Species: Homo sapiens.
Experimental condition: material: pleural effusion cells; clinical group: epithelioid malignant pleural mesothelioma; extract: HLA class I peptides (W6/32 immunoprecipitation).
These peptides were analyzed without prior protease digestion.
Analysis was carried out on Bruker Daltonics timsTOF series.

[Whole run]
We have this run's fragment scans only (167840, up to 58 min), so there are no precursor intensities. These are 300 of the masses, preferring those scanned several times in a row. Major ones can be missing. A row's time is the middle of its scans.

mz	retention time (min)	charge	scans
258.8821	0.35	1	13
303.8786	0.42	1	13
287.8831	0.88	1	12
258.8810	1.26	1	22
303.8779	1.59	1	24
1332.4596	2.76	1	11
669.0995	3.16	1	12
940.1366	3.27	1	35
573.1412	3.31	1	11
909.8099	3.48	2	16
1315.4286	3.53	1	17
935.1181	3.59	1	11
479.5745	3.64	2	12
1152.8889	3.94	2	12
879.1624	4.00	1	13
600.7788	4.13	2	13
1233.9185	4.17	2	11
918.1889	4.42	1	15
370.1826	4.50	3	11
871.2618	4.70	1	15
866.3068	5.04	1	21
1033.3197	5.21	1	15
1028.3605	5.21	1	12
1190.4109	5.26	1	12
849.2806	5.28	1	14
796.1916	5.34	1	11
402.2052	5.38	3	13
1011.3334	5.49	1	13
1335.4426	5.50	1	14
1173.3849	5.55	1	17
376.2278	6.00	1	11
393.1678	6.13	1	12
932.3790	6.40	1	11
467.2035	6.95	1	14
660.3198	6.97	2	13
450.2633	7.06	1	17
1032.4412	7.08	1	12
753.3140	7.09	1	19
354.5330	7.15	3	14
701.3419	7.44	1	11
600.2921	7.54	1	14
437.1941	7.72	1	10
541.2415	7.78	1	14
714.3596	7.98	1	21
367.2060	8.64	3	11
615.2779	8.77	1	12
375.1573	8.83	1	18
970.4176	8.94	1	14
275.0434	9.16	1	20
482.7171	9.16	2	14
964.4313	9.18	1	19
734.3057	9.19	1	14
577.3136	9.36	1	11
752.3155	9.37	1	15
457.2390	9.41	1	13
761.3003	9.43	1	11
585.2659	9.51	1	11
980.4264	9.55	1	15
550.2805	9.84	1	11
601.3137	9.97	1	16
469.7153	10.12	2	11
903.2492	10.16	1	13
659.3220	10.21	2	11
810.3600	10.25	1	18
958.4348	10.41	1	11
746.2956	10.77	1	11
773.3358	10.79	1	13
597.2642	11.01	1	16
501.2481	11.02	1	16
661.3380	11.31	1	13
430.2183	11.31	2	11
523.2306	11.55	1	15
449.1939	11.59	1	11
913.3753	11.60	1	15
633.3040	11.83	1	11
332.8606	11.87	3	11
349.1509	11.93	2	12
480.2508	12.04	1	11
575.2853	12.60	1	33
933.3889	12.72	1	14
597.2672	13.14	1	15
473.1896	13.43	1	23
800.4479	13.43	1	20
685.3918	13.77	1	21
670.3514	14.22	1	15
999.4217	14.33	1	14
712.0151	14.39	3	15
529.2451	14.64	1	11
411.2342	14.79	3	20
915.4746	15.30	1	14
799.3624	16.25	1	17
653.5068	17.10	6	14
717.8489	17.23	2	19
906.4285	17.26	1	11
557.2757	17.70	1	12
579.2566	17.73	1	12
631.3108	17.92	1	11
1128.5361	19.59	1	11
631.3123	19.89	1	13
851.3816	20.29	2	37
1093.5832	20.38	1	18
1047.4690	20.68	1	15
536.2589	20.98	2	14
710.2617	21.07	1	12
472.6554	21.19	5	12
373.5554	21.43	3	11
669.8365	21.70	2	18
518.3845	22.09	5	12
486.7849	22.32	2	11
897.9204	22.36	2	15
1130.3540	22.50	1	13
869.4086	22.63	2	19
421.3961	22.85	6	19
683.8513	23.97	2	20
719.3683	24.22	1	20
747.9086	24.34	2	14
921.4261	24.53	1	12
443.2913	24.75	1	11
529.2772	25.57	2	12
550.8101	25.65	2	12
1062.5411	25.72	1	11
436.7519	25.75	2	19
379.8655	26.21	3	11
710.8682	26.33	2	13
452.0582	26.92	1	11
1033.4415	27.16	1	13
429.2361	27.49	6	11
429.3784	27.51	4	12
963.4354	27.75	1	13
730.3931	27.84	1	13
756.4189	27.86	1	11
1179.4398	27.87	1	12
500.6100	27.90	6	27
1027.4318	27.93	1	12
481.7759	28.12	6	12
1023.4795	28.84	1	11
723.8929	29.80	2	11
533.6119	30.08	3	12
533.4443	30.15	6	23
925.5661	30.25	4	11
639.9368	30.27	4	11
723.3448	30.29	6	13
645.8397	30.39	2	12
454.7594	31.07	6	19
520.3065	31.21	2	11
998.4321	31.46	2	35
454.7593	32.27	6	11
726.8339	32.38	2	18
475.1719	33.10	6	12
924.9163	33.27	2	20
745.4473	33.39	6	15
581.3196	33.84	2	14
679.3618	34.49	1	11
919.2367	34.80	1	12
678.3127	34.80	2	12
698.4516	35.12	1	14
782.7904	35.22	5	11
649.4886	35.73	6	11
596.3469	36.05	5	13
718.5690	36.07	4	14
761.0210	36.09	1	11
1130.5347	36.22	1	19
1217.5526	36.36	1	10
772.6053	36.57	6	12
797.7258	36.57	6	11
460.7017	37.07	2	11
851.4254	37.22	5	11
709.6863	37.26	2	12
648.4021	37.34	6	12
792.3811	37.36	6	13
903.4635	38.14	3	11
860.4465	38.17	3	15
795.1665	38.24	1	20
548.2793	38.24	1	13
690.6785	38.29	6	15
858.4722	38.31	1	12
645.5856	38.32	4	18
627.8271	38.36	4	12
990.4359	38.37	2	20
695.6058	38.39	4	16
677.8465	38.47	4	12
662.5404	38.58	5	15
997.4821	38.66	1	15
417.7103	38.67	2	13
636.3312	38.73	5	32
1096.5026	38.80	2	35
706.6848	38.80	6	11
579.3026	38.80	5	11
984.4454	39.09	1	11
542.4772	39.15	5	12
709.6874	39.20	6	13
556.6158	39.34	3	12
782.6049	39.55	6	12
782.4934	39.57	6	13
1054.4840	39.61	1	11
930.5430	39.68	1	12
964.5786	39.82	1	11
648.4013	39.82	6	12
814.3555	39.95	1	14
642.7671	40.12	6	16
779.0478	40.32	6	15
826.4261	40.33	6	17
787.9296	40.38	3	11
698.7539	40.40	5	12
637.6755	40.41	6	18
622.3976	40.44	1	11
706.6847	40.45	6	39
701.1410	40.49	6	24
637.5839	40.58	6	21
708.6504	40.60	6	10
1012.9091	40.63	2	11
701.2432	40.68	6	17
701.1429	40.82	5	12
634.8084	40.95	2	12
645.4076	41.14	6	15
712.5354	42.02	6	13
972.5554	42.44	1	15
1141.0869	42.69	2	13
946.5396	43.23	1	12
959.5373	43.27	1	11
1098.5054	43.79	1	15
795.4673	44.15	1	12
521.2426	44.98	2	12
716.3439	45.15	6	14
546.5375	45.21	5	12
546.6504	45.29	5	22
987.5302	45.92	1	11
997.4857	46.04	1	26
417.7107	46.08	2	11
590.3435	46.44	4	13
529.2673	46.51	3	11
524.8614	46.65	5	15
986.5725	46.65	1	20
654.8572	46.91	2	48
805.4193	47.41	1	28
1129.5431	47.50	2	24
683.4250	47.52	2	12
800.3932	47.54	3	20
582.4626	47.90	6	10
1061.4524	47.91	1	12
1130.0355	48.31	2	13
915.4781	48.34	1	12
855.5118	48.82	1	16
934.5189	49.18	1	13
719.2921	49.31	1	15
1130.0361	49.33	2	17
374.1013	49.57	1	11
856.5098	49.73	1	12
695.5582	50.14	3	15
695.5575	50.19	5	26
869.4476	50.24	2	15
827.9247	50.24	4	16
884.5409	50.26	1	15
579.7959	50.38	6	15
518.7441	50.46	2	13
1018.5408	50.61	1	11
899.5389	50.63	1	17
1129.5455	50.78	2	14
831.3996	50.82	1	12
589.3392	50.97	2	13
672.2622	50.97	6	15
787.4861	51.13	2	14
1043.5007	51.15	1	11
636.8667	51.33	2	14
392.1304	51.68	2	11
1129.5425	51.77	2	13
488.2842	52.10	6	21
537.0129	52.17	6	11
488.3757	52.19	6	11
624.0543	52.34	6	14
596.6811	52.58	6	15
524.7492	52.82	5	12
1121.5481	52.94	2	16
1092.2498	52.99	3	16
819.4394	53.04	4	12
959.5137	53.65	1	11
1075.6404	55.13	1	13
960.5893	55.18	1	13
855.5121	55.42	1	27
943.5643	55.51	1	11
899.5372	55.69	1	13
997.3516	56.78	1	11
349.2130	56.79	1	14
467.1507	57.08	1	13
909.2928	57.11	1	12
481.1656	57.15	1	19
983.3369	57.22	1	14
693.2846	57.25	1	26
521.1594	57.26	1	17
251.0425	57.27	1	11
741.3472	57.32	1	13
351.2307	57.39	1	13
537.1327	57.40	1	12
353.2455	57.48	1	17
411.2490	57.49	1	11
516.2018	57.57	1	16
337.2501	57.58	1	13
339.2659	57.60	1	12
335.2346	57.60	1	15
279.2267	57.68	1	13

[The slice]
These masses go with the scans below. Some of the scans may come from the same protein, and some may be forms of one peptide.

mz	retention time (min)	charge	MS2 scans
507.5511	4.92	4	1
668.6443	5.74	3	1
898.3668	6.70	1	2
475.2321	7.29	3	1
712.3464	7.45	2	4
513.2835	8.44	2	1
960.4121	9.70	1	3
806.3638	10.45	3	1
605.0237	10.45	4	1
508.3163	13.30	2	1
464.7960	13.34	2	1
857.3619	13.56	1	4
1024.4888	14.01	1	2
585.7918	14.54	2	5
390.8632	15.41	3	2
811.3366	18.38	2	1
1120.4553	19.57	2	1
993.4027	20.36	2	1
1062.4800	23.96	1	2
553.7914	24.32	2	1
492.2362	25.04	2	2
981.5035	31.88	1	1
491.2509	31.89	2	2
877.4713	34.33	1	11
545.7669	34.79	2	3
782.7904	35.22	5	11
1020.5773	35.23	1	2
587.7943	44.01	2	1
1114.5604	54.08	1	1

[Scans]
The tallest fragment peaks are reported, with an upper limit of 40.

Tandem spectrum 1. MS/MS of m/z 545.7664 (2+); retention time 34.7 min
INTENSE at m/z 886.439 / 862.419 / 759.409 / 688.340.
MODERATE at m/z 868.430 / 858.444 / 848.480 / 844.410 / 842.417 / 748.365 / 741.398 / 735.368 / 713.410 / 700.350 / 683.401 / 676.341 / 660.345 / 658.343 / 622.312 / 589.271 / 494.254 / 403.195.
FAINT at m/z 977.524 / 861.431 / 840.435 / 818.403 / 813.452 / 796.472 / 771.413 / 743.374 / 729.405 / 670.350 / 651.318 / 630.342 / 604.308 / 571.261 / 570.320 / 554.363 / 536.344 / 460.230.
Identified fragments: y3 = 403.195, y6 = 759.409, y7 = 862.419, b5 = 589.271, b6 = 688.340, b8 = 886.439, y6-H2O = 741.398, y7-H2O = 844.410, b5-H2O = 571.261, b8-H2O = 868.430, a6 = 660.345, a8 = 858.444, internal CTRV = 460.230
Putative IDs:
1) DLCTRVPTW, probability 0.99
From: Interleukin enhancer-binding factor 3 (ILF3, Q12906)

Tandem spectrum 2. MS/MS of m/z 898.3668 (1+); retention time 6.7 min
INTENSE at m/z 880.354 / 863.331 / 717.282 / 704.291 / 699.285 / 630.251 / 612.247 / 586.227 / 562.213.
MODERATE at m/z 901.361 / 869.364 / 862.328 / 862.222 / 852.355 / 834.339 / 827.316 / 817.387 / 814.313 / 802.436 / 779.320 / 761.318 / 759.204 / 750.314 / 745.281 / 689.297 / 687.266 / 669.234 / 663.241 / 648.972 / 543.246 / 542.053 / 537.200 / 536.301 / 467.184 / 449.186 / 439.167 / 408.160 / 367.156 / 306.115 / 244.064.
Identified fragments: y6 = 704.291, y7 = 761.318, b5 = 467.184, b6 = 630.251, b7 = 717.282, y6-NH3 = 687.266, b5-H2O = 449.186, b6-H2O = 612.247, b7-H2O = 699.285, a7 = 689.297, precursor-H2O = 880.354
Putative IDs:
1) HGQGSYSY, probability 0.95
From: Interleukin enhancer-binding factor 3 (ILF3, Q12906)

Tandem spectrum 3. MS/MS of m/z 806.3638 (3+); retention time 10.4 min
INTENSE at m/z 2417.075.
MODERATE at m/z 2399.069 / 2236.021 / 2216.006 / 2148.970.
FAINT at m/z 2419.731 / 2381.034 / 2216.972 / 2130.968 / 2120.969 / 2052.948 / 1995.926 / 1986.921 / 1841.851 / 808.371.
Identified fragments: y18 = 1995.926, y19 = 2052.948, y20 = 2216.006, b17 = 1841.851, b20 = 2148.970, b21 = 2236.021, b20-H2O = 2130.968, a20 = 2120.969, precursor = 2417.075
Putative IDs:
1) SNYGPPQGKQKGYNHGQGSYSY, probability 0.90
From: Interleukin enhancer-binding factor 3 (ILF3, Q12906)

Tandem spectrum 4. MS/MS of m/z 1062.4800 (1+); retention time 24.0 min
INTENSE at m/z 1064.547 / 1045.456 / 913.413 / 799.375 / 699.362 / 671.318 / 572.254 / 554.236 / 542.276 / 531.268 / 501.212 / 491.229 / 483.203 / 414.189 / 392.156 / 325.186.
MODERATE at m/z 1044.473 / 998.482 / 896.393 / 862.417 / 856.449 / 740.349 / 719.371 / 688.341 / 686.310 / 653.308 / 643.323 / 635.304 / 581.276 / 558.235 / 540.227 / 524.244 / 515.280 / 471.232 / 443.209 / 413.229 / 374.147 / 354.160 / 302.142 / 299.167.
Identified fragments: y3 = 392.156, y4 = 491.229, b4 = 501.212, b5 = 572.254, b6 = 671.318, b7 = 799.375, b8 = 913.413, y3-H2O = 374.147, b4-H2O = 483.203, b5-H2O = 554.236, b6-H2O = 653.308, b8-NH3 = 896.393, a6 = 643.323, precursor-H2O = 1044.473, precursor-NH3 = 1045.456, internal AVQ = 299.167, internal LEAV = 413.229, internal ELEA = 443.209
Putative IDs:
1) EELEAVQNM, probability 0.99
From: Interleukin enhancer-binding factor 3 (ILF3, Q12906) (or a close relative)

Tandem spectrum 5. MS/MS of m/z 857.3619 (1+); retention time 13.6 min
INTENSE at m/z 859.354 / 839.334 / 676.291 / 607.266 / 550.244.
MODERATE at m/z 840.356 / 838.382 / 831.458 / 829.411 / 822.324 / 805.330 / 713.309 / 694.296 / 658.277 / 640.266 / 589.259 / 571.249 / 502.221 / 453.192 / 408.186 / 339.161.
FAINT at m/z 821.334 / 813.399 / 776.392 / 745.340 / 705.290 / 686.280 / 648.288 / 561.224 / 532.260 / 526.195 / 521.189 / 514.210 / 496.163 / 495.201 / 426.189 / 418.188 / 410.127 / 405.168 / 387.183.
Identified fragments: y4 = 453.192, y5 = 550.244, y6 = 607.266, y7 = 694.296, b4 = 405.168, b5 = 502.221, b6 = 589.259, b7 = 676.291, b6-H2O = 571.249, b7-H2O = 658.277, a7 = 648.288, precursor-H2O = 839.334, internal SGPP = 339.161
Putative IDs:
1) YSGPPSSY, probability 0.99
From: Interleukin enhancer-binding factor 3 (ILF3, Q12906)

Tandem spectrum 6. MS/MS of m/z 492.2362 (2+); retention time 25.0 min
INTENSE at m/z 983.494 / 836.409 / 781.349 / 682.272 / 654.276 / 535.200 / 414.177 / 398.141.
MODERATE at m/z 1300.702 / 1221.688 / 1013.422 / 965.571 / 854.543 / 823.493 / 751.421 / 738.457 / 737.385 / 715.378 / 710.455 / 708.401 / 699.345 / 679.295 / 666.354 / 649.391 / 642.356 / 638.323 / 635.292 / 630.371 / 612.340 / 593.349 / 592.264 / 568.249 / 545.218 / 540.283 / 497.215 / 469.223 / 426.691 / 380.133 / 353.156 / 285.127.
Identified fragments: y6 = 699.345, y7 = 836.409, b2 = 285.127, b3 = 414.177, b4 = 545.218, b5 = 682.272, b6 = 781.349, b7++ = 426.691, a5 = 654.276, internal EMHV = 497.215, internal HEMH = 535.200
Putative IDs:
1) FHEMHVAL, probability 0.99
From: E3 ubiquitin-protein ligase TRAF7 (TRAF7, Q6Q0C0)

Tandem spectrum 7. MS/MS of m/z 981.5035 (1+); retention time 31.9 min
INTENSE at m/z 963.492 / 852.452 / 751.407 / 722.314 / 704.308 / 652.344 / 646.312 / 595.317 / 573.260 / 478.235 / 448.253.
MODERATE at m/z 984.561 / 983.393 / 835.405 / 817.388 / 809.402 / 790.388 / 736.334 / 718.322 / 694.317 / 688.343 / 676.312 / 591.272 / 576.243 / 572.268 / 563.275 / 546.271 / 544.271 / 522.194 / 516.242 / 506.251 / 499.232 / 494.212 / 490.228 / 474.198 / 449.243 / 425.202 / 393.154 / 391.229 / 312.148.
Identified fragments: y3 = 391.229, y4 = 448.253, y5 = 595.317, y6 = 652.344, y7 = 751.407, y8 = 852.452, b6 = 591.272, b7 = 722.314, b8 = 835.405, b5-H2O = 516.242, b6-H2O = 573.260, b7-H2O = 704.308, b8-H2O = 817.388, a6 = 563.275, a7 = 694.317, precursor-H2O = 963.492, internal GFGM = 393.154
Putative IDs:
1) ETVGFGMLK, probability 0.99
From: Ragulator complex protein LAMTOR2 (LAMTOR2, Q9Y2Q5)

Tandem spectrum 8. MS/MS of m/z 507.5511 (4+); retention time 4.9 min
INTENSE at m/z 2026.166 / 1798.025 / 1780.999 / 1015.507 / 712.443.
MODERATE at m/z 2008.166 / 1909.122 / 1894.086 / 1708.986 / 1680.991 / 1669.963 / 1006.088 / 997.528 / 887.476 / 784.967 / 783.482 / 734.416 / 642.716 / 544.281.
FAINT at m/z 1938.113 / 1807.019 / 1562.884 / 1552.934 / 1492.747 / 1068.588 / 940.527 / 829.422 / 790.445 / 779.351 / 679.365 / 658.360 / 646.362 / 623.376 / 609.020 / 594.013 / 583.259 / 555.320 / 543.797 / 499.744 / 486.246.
Identified fragments: y6 = 712.443, y7 = 783.482, y16 = 1669.963, y17 = 1798.025, y18+++ = 642.716, b13++ = 658.360, b15++ = 784.967, b17+++ = 609.020, b18 = 1938.113, y11-NH3++ = 555.320, y17-NH3 = 1780.999, y18-NH3 = 1909.122, b17-H2O = 1807.019
Putative IDs:
1) TKQTARKSTGGKAPRKQLA, probability 0.90
From: Histone H3.3 (H3-3A, P84243) (or a close relative)

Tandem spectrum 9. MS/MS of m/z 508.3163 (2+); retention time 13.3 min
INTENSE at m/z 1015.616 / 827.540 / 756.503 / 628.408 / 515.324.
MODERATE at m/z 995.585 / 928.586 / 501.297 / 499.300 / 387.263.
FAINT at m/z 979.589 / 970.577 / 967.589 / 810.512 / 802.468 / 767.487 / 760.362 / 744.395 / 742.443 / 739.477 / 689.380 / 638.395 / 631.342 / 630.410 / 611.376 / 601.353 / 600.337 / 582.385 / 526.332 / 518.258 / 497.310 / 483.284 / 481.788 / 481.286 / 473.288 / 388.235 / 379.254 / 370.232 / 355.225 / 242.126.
Identified fragments: y3 = 387.263, y4 = 515.324, y5 = 628.408, y6 = 756.503, y7 = 827.540, y8 = 928.586, b5 = 501.297, b7 = 742.443, y4-H2O = 497.310, y5-NH3 = 611.376, y6-NH3 = 739.477, y7-NH3 = 810.512, b5-H2O = 483.284, precursor-H2O++ = 499.300, precursor = 1015.616, internal IQI = 355.225
Putative IDs:
1) STAKIQIVR, probability 0.99
From: 2'-5'-oligoadenylate synthase 2 (OAS2, P29728)

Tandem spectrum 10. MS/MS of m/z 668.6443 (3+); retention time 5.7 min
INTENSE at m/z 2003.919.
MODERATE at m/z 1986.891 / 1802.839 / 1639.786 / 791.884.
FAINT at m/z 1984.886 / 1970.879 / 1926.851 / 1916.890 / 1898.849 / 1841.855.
Compared with scan 3, this peptide measures about 413.16 Da lighter. Recurring here: that scan's b17. Shifted by that mass: scan 3's y19 to 1639.786 (y16 here), y20 to 1802.839 (y17 here).
Identified fragments: y15++ = 791.884, y16 = 1639.786, y17 = 1802.839, y18 = 1916.890, b17 = 1841.855, b18 = 1898.849, precursor = 2003.919
Putative IDs:
1) SNYGPPQGKQKGYNHGQGS, probability 0.90
From: Interleukin enhancer-binding factor 3 (ILF3, Q12906)

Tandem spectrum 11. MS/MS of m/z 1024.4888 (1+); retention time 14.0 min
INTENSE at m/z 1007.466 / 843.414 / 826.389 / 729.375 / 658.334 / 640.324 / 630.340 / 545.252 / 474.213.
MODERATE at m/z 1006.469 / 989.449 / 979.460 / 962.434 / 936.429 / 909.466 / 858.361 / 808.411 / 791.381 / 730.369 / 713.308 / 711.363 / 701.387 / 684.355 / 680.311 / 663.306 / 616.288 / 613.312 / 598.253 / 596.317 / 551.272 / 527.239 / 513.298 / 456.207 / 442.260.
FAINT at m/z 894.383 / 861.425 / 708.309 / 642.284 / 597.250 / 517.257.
Identified fragments: y5 = 551.272, y6 = 680.311, y7 = 808.411, y8 = 909.466, b4 = 474.213, b5 = 545.252, b6 = 658.334, b7 = 729.375, b8 = 843.414, y6-NH3 = 663.306, y7-NH3 = 791.381, b4-H2O = 456.207, b5-H2O = 527.239, b6-H2O = 640.324, b7-H2O = 711.363, b8-NH3 = 826.389, a5 = 517.257, a6 = 630.340, precursor-H2O = 1006.469, precursor-NH3 = 1007.466, internal KEAI = 442.260, b7 13C = 730.369
Putative IDs:
1) DTKEAIANY, probability 0.99
From: Protein SCO1 homolog, mitochondrial (SCO1, O75880)

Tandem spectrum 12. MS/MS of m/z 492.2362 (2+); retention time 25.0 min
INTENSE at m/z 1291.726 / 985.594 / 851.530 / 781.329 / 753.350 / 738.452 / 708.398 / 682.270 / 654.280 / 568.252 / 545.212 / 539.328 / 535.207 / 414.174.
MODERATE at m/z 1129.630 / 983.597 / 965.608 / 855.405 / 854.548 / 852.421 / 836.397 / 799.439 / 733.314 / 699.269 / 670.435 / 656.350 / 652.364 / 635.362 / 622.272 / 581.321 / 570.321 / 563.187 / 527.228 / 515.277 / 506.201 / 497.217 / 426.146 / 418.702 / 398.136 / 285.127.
Same precursor as scan 6 and at about the same time. Recurring here: scan 6's b2, b3, b4, b5 and y7.
Identified fragments: y7 = 836.397, y7++ = 418.702, b2 = 285.127, b3 = 414.174, b4 = 545.212, b5 = 682.270, b6 = 781.329, a5 = 654.280, a6 = 753.350, internal EMHV = 497.217, internal HEMH = 535.207
Putative IDs:
1) FHEMHVAL, probability 0.99
From: E3 ubiquitin-protein ligase TRAF7 (TRAF7, Q6Q0C0)

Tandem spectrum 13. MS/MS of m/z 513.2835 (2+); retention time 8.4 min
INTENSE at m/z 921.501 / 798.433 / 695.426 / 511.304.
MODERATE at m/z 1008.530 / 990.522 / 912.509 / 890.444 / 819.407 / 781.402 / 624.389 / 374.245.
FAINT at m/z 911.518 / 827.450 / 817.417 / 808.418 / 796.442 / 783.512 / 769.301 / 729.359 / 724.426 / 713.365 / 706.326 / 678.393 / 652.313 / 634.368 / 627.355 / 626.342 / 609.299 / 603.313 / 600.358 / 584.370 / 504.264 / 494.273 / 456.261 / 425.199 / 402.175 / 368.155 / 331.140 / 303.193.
Identified fragments: y3 = 374.245, y4 = 511.304, y5 = 624.389, y6 = 695.426, y7 = 798.433, y8 = 911.518, y8++ = 456.261, b3 = 331.140, b4 = 402.175, b6 = 652.313, y4-NH3 = 494.273, y6-NH3 = 678.393, y7-NH3 = 781.402, b7-NH3 = 706.326, internal CAIH = 425.199
Putative IDs:
1) NLCAIHAKR, probability 0.99
From: Histone H3.3 (H3-3A, P84243) (or a close relative)

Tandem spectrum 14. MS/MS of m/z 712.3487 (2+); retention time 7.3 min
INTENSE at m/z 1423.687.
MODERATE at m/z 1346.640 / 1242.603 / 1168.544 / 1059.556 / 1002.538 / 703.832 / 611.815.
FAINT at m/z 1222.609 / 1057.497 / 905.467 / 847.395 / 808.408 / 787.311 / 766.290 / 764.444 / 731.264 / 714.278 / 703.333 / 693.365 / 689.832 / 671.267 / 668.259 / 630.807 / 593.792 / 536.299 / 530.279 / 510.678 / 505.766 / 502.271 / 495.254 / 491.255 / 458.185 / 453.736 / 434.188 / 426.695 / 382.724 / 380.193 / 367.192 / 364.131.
Relative to scan 3, the neutral mass is about 993.39 Da lighter. Moved by the same mass: that scan's y18 to 1002.538 (y9 here), y19 to 1059.556 (y10 here), y20 to 1222.609 (y11 here).
Identified fragments: y3 = 367.192, y4 = 495.254, y7 = 808.408, y8 = 905.467, y9 = 1002.538, y10 = 1059.556, y10++ = 530.279, y11 = 1222.609, y11++ = 611.815, b10 = 1057.497, b12 = 1242.603, b11-NH3 = 1168.544, precursor-H2O++ = 703.333, precursor-NH3++ = 703.832, precursor = 1423.687, internal GPPQ = 380.193
Putative IDs:
1) SNYGPPQGKQKGY, probability 0.99
From: Interleukin enhancer-binding factor 3 (ILF3, Q12906)

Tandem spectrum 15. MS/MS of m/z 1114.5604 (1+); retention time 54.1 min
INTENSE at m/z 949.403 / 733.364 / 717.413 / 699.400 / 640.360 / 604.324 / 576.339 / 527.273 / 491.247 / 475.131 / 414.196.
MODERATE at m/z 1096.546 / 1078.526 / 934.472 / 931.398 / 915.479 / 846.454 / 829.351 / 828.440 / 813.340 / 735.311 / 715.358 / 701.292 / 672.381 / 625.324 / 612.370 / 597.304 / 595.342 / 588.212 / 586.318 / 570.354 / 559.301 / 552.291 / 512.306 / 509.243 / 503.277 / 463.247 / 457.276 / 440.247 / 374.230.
Identified fragments: b4 = 491.247, b5 = 604.324, b6 = 717.413, b7 = 846.454, b5-H2O = 586.318, b6-H2O = 699.400, b7-H2O = 828.440, b8-H2O = 915.479, a5 = 576.339, precursor-H2O = 1096.546
Putative IDs:
1) ETIFLLESY, probability 0.60
2) IFTELEISY, probability 0.40
More than one sequence is compatible with the scan.
From: DNA-directed RNA polymerase III subunit RPC3 (POLR3C, Q9BUI4), if the peptide is right

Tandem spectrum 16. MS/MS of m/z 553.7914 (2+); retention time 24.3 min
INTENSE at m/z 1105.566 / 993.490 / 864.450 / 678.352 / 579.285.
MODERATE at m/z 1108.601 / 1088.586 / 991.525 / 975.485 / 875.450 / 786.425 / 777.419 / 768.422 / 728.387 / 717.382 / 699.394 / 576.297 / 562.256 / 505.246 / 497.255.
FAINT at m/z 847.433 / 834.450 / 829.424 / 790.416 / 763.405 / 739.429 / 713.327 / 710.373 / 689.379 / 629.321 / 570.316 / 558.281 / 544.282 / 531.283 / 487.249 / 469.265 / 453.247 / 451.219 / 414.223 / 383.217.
Identified fragments: y4 = 579.285, y5 = 678.352, y6 = 777.419, y7 = 864.450, y8 = 993.490, y8++ = 497.255, y4-NH3 = 562.256, y7-NH3 = 847.433, y8-H2O = 975.485
Putative IDs:
1) LESVVQERF, probability 0.99
From: DNA-directed RNA polymerase III subunit RPC3 (POLR3C, Q9BUI4)
Looks chimeric with: ASTKGPSVFPLAPSSKS, 3+, precursor 554.30. Ions: y6 = 576.297, b7 = 629.321, y7 = 689.379, b8 = 728.387, y8 = 786.425, b9 = 875.450

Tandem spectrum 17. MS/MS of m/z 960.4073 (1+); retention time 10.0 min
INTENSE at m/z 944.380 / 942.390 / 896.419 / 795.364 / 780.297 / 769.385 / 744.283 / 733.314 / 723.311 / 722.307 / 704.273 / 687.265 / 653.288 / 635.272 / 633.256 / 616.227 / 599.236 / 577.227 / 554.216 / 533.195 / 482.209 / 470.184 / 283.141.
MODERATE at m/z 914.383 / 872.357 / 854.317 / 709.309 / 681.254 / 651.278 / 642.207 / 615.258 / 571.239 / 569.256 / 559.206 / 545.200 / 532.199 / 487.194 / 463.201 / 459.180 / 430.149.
Identified fragments: y5 = 482.209, y6 = 569.256, b7 = 651.278, b8 = 722.307, y8-NH3 = 723.311, y9-NH3 = 780.297, b6-H2O = 532.199, b6-NH3 = 533.195, b7-H2O = 633.256, b8-H2O = 704.273, precursor-H2O = 942.390
Putative IDs:
1) YGGNSATAGY, probability 0.90
From: Interleukin enhancer-binding factor 3 (ILF3, Q12906)

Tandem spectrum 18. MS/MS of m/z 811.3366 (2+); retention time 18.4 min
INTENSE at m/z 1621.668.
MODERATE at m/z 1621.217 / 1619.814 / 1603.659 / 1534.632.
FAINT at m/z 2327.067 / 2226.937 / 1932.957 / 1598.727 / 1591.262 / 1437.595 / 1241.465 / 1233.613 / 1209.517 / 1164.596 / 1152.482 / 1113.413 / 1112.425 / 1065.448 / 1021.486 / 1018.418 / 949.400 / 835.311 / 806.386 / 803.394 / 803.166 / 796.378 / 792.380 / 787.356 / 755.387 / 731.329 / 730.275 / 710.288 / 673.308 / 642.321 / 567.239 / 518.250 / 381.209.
Identified fragments: y3 = 381.209, y5 = 673.308, y6 = 787.356, y8 = 1065.448, y9 = 1152.482, y10 = 1209.517, y14 = 1437.595, y15 = 1534.632, b10 = 835.311, b12 = 1112.425, b13 = 1241.465, y14-H2O++ = 710.288, precursor = 1621.668, b12 13C = 1113.413
Putative IDs:
1) SPGGGGGSDYNYESKF, probability 0.99
From: Interleukin enhancer-binding factor 3 (ILF3, Q12906)

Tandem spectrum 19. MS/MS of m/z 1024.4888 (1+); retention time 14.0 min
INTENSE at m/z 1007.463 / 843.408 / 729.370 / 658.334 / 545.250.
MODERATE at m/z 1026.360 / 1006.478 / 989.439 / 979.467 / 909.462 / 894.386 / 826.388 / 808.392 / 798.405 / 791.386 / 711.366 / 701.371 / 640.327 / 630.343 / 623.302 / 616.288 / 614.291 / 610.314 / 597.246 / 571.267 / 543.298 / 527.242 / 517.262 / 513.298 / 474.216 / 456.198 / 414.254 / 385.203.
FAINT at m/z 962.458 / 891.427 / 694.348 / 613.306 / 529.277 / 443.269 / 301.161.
Same precursor as scan 11 and at about the same time. Shared peaks include scan 11's b4, b5, b6, b7, b8 and y8.
Identified fragments: y8 = 909.462, b4 = 474.216, b5 = 545.250, b6 = 658.334, b7 = 729.370, b8 = 843.408, y7-NH3 = 791.386, b4-H2O = 456.198, b5-H2O = 527.242, b6-H2O = 640.327, b7-H2O = 711.366, b8-NH3 = 826.388, a5 = 517.262, a6 = 630.343, a7 = 701.371, precursor-H2O = 1006.478, precursor-NH3 = 1007.463, internal EAIA = 385.203
Putative IDs:
1) DTKEAIANY, probability 0.99
From: Protein SCO1 homolog, mitochondrial (SCO1, O75880)

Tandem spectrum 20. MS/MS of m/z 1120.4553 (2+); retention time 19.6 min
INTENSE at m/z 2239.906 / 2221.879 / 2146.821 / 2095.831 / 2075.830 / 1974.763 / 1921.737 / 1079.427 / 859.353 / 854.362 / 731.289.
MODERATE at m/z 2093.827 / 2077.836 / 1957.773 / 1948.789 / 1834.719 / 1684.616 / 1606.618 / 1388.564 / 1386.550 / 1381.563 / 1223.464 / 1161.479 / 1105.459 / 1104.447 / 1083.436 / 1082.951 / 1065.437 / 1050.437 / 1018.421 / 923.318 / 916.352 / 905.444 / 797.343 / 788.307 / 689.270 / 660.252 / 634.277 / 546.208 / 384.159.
Identified fragments: y8 = 634.277, y9 = 797.343, y10 = 854.362, y12 = 1104.447, y13 = 1161.479, y15 = 1381.563, b5 = 546.208, b6 = 660.252, b7 = 731.289, b8 = 788.307, b9 = 859.353, b10 = 916.352, b11 = 1079.427, b13 = 1223.464, b14 = 1386.550, b16 = 1606.618, b19 = 1834.719, b20 = 1921.737, b22 = 2093.827, b23++ = 1082.951, b21-H2O = 1974.763, b22-H2O = 2075.830, b23-H2O = 2146.821, precursor = 2239.906, internal YGY = 384.159, b23++ 13C = 1083.436
Putative IDs:
1) HGGYMNAGAGYGSYGYGGNSATAG, probability 0.99
From: Interleukin enhancer-binding factor 3 (ILF3, Q12906)

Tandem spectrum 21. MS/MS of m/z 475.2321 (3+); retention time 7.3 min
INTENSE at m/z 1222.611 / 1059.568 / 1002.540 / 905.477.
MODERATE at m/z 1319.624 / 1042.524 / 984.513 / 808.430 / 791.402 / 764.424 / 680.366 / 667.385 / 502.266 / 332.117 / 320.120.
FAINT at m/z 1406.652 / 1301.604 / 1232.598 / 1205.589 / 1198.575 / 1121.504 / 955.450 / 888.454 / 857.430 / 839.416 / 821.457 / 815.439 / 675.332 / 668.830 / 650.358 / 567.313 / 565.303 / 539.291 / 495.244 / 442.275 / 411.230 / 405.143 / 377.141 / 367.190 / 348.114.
Same neutral mass as scan 14, at another charge and at about the same time. Shared peaks include that scan's y3, y4, y8, y9, y10 and y11.
Identified fragments: y3 = 367.190, y4 = 495.244, y6 = 680.366, y7 = 808.430, y8 = 905.477, y9 = 1002.540, y10 = 1059.568, y11 = 1222.611, y12++ = 668.830, y7-NH3 = 791.402, y8-NH3 = 888.454, y10-NH3 = 1042.524, y11-NH3 = 1205.589, y12-NH3 = 1319.624, b3-NH3 = 348.114, b4-NH3 = 405.143, internal PQGK = 411.230, internal GKQK = 442.275, internal PQGKQ = 539.291, internal PQGKQK = 667.385
Putative IDs:
1) SNYGPPQGKQKGY, probability 0.99
From: Interleukin enhancer-binding factor 3 (ILF3, Q12906)

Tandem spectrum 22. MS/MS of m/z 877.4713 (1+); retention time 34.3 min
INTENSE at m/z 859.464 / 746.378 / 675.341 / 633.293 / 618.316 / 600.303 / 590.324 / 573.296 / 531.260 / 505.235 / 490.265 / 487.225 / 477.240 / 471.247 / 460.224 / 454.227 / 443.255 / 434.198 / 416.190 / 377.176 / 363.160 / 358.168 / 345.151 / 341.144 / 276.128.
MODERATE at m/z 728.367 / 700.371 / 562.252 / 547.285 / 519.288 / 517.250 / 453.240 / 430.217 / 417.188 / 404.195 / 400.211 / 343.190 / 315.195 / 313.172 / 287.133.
Identified fragments: b2 = 276.128, b3 = 363.160, b4 = 434.198, b5 = 505.235, b6 = 618.316, b7 = 675.341, b8 = 746.378, b4-H2O = 416.190, b5-H2O = 487.225, b6-H2O = 600.303, b8-H2O = 728.367, a5 = 477.240, a6 = 590.324, precursor-H2O = 859.464, internal QSA = 287.133, internal SAAI = 343.190, internal QSAA = 358.168, b4-H2O 13C = 417.188
Putative IDs:
1) FQSAAIGAL, probability 0.95
From: Histone H3.3 (H3-3A, P84243) (or a close relative)

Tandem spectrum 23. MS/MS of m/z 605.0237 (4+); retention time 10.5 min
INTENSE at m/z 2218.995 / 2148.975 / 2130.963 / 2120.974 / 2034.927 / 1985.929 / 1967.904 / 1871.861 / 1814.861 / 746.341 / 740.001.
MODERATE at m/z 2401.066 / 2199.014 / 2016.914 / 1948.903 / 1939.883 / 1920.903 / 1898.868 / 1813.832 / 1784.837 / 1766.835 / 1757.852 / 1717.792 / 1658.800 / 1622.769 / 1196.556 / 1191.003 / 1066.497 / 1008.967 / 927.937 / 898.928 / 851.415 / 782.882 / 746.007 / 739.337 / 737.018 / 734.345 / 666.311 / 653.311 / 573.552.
Identified fragments: y20+++ = 739.337, b18 = 1898.868, b19 = 1985.929, b20 = 2148.975, b21+++ = 746.007, y19-H2O = 2034.927, y20-NH3 = 2199.014, b19-H2O = 1967.904, b20-H2O = 2130.963, b20-NH3++ = 1066.497, b21-NH3 = 2218.995, a20 = 2120.974
Putative IDs:
1) SNYGPPQGKQKGYNHGQGSYSY, probability 0.60
2) other, probability 0.40
From: Interleukin enhancer-binding factor 3 (ILF3, Q12906), if the peptide is right

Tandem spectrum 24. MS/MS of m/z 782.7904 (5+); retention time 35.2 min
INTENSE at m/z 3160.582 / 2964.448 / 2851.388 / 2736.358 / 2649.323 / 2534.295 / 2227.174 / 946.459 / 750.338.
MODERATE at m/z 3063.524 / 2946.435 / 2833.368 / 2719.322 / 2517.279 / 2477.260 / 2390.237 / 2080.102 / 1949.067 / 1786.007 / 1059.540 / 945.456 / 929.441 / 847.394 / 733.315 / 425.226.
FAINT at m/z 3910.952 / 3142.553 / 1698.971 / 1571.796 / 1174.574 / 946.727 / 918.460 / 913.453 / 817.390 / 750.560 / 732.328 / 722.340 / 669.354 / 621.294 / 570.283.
Identified fragments: no ion series assigned
Putative IDs: no confident match

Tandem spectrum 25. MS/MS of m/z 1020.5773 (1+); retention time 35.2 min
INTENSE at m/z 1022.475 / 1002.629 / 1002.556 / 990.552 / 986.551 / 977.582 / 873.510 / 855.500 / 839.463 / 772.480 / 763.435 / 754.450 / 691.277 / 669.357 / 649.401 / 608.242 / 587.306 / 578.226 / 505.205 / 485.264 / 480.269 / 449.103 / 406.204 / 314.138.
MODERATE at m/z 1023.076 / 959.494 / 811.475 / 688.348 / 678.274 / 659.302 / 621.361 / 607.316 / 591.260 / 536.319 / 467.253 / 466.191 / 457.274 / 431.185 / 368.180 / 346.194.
Identified fragments: y4 = 536.319, y5 = 649.401, y6 = 763.435, b5 = 485.264, b7 = 754.450, b8 = 855.500, b5-H2O = 467.253, a5 = 457.274, precursor-H2O = 1002.556
Putative IDs:
1) SAVNIIRTF, probability 0.95
From: 2'-5'-oligoadenylate synthase 2 (OAS2, P29728)

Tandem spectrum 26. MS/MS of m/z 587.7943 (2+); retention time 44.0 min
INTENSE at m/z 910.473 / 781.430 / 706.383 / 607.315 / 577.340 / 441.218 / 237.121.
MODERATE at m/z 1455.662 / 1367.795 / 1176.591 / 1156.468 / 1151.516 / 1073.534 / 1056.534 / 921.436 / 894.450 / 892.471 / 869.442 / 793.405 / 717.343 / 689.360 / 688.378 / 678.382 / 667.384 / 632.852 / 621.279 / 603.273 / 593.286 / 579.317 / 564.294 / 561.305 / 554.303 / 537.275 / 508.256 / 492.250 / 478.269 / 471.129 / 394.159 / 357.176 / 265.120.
Identified fragments: y3 = 441.218, y4 = 554.303, y5 = 667.384, y6 = 781.430, y7 = 910.473, y8 = 1073.534, y8++ = 537.275, b2 = 265.120, b3 = 394.159, b5 = 621.279, y7-H2O = 892.471, y8-NH3 = 1056.534, b5-H2O = 603.273, b6-NH3 = 717.343, a2 = 237.121, a5 = 593.286, internal ENL = 357.176, internal NLIH = 478.269
Putative IDs:
1) TYENLIHVW, probability 0.99
From: E3 ubiquitin-protein ligase TRAF7 (TRAF7, Q6Q0C0)

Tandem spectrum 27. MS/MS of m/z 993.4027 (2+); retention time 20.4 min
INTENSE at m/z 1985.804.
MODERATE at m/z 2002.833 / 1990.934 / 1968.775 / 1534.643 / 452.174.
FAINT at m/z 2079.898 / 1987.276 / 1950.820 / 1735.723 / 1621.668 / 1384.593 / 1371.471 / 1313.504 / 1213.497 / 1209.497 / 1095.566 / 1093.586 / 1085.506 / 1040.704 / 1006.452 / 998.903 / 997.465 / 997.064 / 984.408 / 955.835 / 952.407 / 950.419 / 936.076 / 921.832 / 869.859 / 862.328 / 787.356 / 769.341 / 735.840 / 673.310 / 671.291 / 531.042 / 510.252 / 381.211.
Against scan 18, the neutral mass is about 364.13 Da heavier. The peaks in common include that scan's y3, y5, y6, y10 and y15.
Identified fragments: y3 = 381.211, y4 = 510.252, y5 = 673.310, y6 = 787.356, y7 = 950.419, y10 = 1209.497, y15 = 1534.643, y16 = 1621.668, y17 = 1735.723, b4 = 452.174, b14 = 1313.504, y6-H2O = 769.341, precursor-H2O++ = 984.408, precursor = 1985.804
Putative IDs:
1) SYNSPGGGGGSDYNYESKF, probability 0.99
From: Interleukin enhancer-binding factor 3 (ILF3, Q12906)

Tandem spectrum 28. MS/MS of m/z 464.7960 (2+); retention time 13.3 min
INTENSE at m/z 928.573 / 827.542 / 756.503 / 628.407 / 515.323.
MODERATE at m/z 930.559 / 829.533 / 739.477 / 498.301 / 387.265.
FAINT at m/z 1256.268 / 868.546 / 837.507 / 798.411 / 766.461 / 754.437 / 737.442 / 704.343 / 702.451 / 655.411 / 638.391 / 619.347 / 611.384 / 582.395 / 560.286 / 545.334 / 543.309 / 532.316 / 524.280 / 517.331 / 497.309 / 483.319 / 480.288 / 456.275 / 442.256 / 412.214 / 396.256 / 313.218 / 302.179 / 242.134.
Relative to scan 9, the neutral mass is about 87.04 Da lighter. Recurring here: that scan's y3, y4, y5, y6 and y7. Moved by the same mass: scan 9's b7 to 655.411 (b6 here).
Identified fragments: y3 = 387.265, y4 = 515.323, y5 = 628.407, y6 = 756.503, y7 = 827.542, b6 = 655.411, y4-H2O = 497.309, y4-NH3 = 498.301, y5-NH3 = 611.384, y6-NH3 = 739.477, b4-H2O = 396.256, b6-NH3 = 638.391, b7-NH3 = 737.442, precursor-NH3++ = 456.275, precursor = 928.573, internal AKI = 313.218, internal KIQI = 483.319
Putative IDs:
1) TAKIQIVR, probability 0.99
From: 2'-5'-oligoadenylate synthase 2 (OAS2, P29728)

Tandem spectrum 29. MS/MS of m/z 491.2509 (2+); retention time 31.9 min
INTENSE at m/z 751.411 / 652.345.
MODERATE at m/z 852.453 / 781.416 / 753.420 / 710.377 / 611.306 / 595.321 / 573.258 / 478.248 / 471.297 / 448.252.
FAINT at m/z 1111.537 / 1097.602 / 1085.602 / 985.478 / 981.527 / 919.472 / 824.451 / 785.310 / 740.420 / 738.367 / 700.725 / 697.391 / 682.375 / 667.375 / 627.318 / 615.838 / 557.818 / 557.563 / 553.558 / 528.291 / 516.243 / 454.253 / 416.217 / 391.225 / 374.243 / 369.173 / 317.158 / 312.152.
Same neutral mass as scan 7, in a different charge state and at about the same time. The peaks in common include scan 7's y3, y4, y5, y6, y7 and y8.
Identified fragments: y3 = 391.225, y4 = 448.252, y5 = 595.321, y6 = 652.345, y7 = 751.411, y8 = 852.453, b3-H2O = 312.152, b4-H2O = 369.173, b5-H2O = 516.243, b6-H2O = 573.258
Putative IDs:
1) ETVGFGMLK, probability 0.99
From: Ragulator complex protein LAMTOR2 (LAMTOR2, Q9Y2Q5)

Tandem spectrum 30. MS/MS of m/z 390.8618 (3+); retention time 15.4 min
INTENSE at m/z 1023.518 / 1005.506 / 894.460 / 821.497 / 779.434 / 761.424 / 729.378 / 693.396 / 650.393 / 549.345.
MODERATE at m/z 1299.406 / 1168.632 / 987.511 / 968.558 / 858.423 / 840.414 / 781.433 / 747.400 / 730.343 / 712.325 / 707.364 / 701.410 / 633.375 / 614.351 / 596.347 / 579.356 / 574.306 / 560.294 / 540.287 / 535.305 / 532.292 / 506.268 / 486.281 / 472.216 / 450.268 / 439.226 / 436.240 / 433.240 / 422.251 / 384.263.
Identified fragments: y4 = 549.345, y5 = 650.393, y6 = 779.434, y7 = 894.460, y6-H2O = 761.424, y7-NH3++ = 439.226, internal VRK = 384.263
Putative IDs:
1) FEDETVRKF, probability 0.99
From: 2'-5'-oligoadenylate synthase 2 (OAS2, P29728)

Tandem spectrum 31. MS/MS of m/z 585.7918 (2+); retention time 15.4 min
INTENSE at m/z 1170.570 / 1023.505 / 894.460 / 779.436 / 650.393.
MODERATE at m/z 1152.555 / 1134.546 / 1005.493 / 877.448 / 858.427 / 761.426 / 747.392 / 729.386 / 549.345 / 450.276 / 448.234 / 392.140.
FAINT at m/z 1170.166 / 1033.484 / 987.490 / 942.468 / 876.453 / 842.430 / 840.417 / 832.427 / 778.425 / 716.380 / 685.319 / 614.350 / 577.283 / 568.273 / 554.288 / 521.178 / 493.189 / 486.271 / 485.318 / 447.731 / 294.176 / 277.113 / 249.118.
The same neutral mass as scan 30, in a different charge state and at about the same time. Recurring here: scan 30's y4, y5, y6 and y7.
Identified fragments: y2 = 294.176, y3 = 450.276, y4 = 549.345, y5 = 650.393, y6 = 779.436, y7 = 894.460, y7++ = 447.731, y8 = 1023.505, b2 = 277.113, b3 = 392.140, b4 = 521.178, b8 = 1005.493, y6-H2O = 761.426, y7-H2O = 876.453, y7-NH3 = 877.448, b8-H2O = 987.490, a2 = 249.118, a4 = 493.189, precursor-NH3++ = 577.283, precursor = 1170.570, internal TVRK = 485.318
Putative IDs:
1) FEDETVRKF, probability 0.99
From: 2'-5'-oligoadenylate synthase 2 (OAS2, P29728)

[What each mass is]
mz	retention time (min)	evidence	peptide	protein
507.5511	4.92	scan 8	TKQTARKSTGGKAPRKQLA	H3-3A (or a close relative)
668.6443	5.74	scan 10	SNYGPPQGKQKGYNHGQGS	ILF3
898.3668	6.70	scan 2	HGQGSYSY	ILF3
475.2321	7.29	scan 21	SNYGPPQGKQKGY	ILF3
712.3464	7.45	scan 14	SNYGPPQGKQKGY	ILF3
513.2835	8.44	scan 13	NLCAIHAKR	H3-3A (or a close relative)
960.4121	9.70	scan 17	YGGNSATAGY	ILF3
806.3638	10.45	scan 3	SNYGPPQGKQKGYNHGQGSYSY	ILF3
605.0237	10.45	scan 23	SNYGPPQGKQKGYNHGQGSYSY (uncertain)	ILF3, if the peptide is right
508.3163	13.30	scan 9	STAKIQIVR	OAS2
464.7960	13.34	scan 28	TAKIQIVR	OAS2
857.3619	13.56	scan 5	YSGPPSSY	ILF3
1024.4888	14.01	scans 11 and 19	DTKEAIANY	SCO1
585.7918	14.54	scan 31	FEDETVRKF	OAS2
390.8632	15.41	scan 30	FEDETVRKF	OAS2
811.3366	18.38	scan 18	SPGGGGGSDYNYESKF	ILF3
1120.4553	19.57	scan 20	HGGYMNAGAGYGSYGYGGNSATAG	ILF3
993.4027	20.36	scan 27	SYNSPGGGGGSDYNYESKF	ILF3
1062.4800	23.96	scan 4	EELEAVQNM	ILF3 (or a close relative)
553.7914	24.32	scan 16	LESVVQERF	POLR3C
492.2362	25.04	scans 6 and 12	FHEMHVAL	TRAF7
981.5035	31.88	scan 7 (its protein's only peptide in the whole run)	ETVGFGMLK	LAMTOR2 (rests on one peptide)
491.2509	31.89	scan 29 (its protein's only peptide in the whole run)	ETVGFGMLK	LAMTOR2 (rests on one peptide)
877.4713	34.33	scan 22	FQSAAIGAL	H3-3A (or a close relative)
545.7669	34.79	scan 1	DLCTRVPTW	ILF3
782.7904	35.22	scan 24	unknown	-
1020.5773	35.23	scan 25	SAVNIIRTF	OAS2
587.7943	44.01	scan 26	TYENLIHVW	TRAF7
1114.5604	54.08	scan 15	ETIFLLESY (uncertain)	POLR3C, if the peptide is right

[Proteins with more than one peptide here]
- Scans 1, 2, 3, 4, 5, 10, 14, 17, 18, 20, 21 and 27: 11 peptides of Interleukin enhancer-binding factor 3 (ILF3, Q12906). These scans cover residues 26-34, 235-243, 662-686, 765-786, 789-807 and 867-874 of its 894 residues. 1 of the peptides could also come from a close relative. Scan 23 may belong here too.
- Scans 6, 12 and 26: 2 peptides of E3 ubiquitin-protein ligase TRAF7 (TRAF7, Q6Q0C0). These scans cover residues 298-305 and 576-584 of its 670 residues.
- Scans 8, 13 and 22: 3 peptides of Histone H3.3 (H3-3A, P84243). These scans cover residues 4-22, 85-93 and 109-117 of its 136 residues. Each could also come from a close relative.
- Scans 9, 25, 28, 30 and 31: 4 peptides of 2'-5'-oligoadenylate synthase 2 (OAS2, P29728). These scans cover residues 368-376, 385-393 and 615-623 of its 719 residues.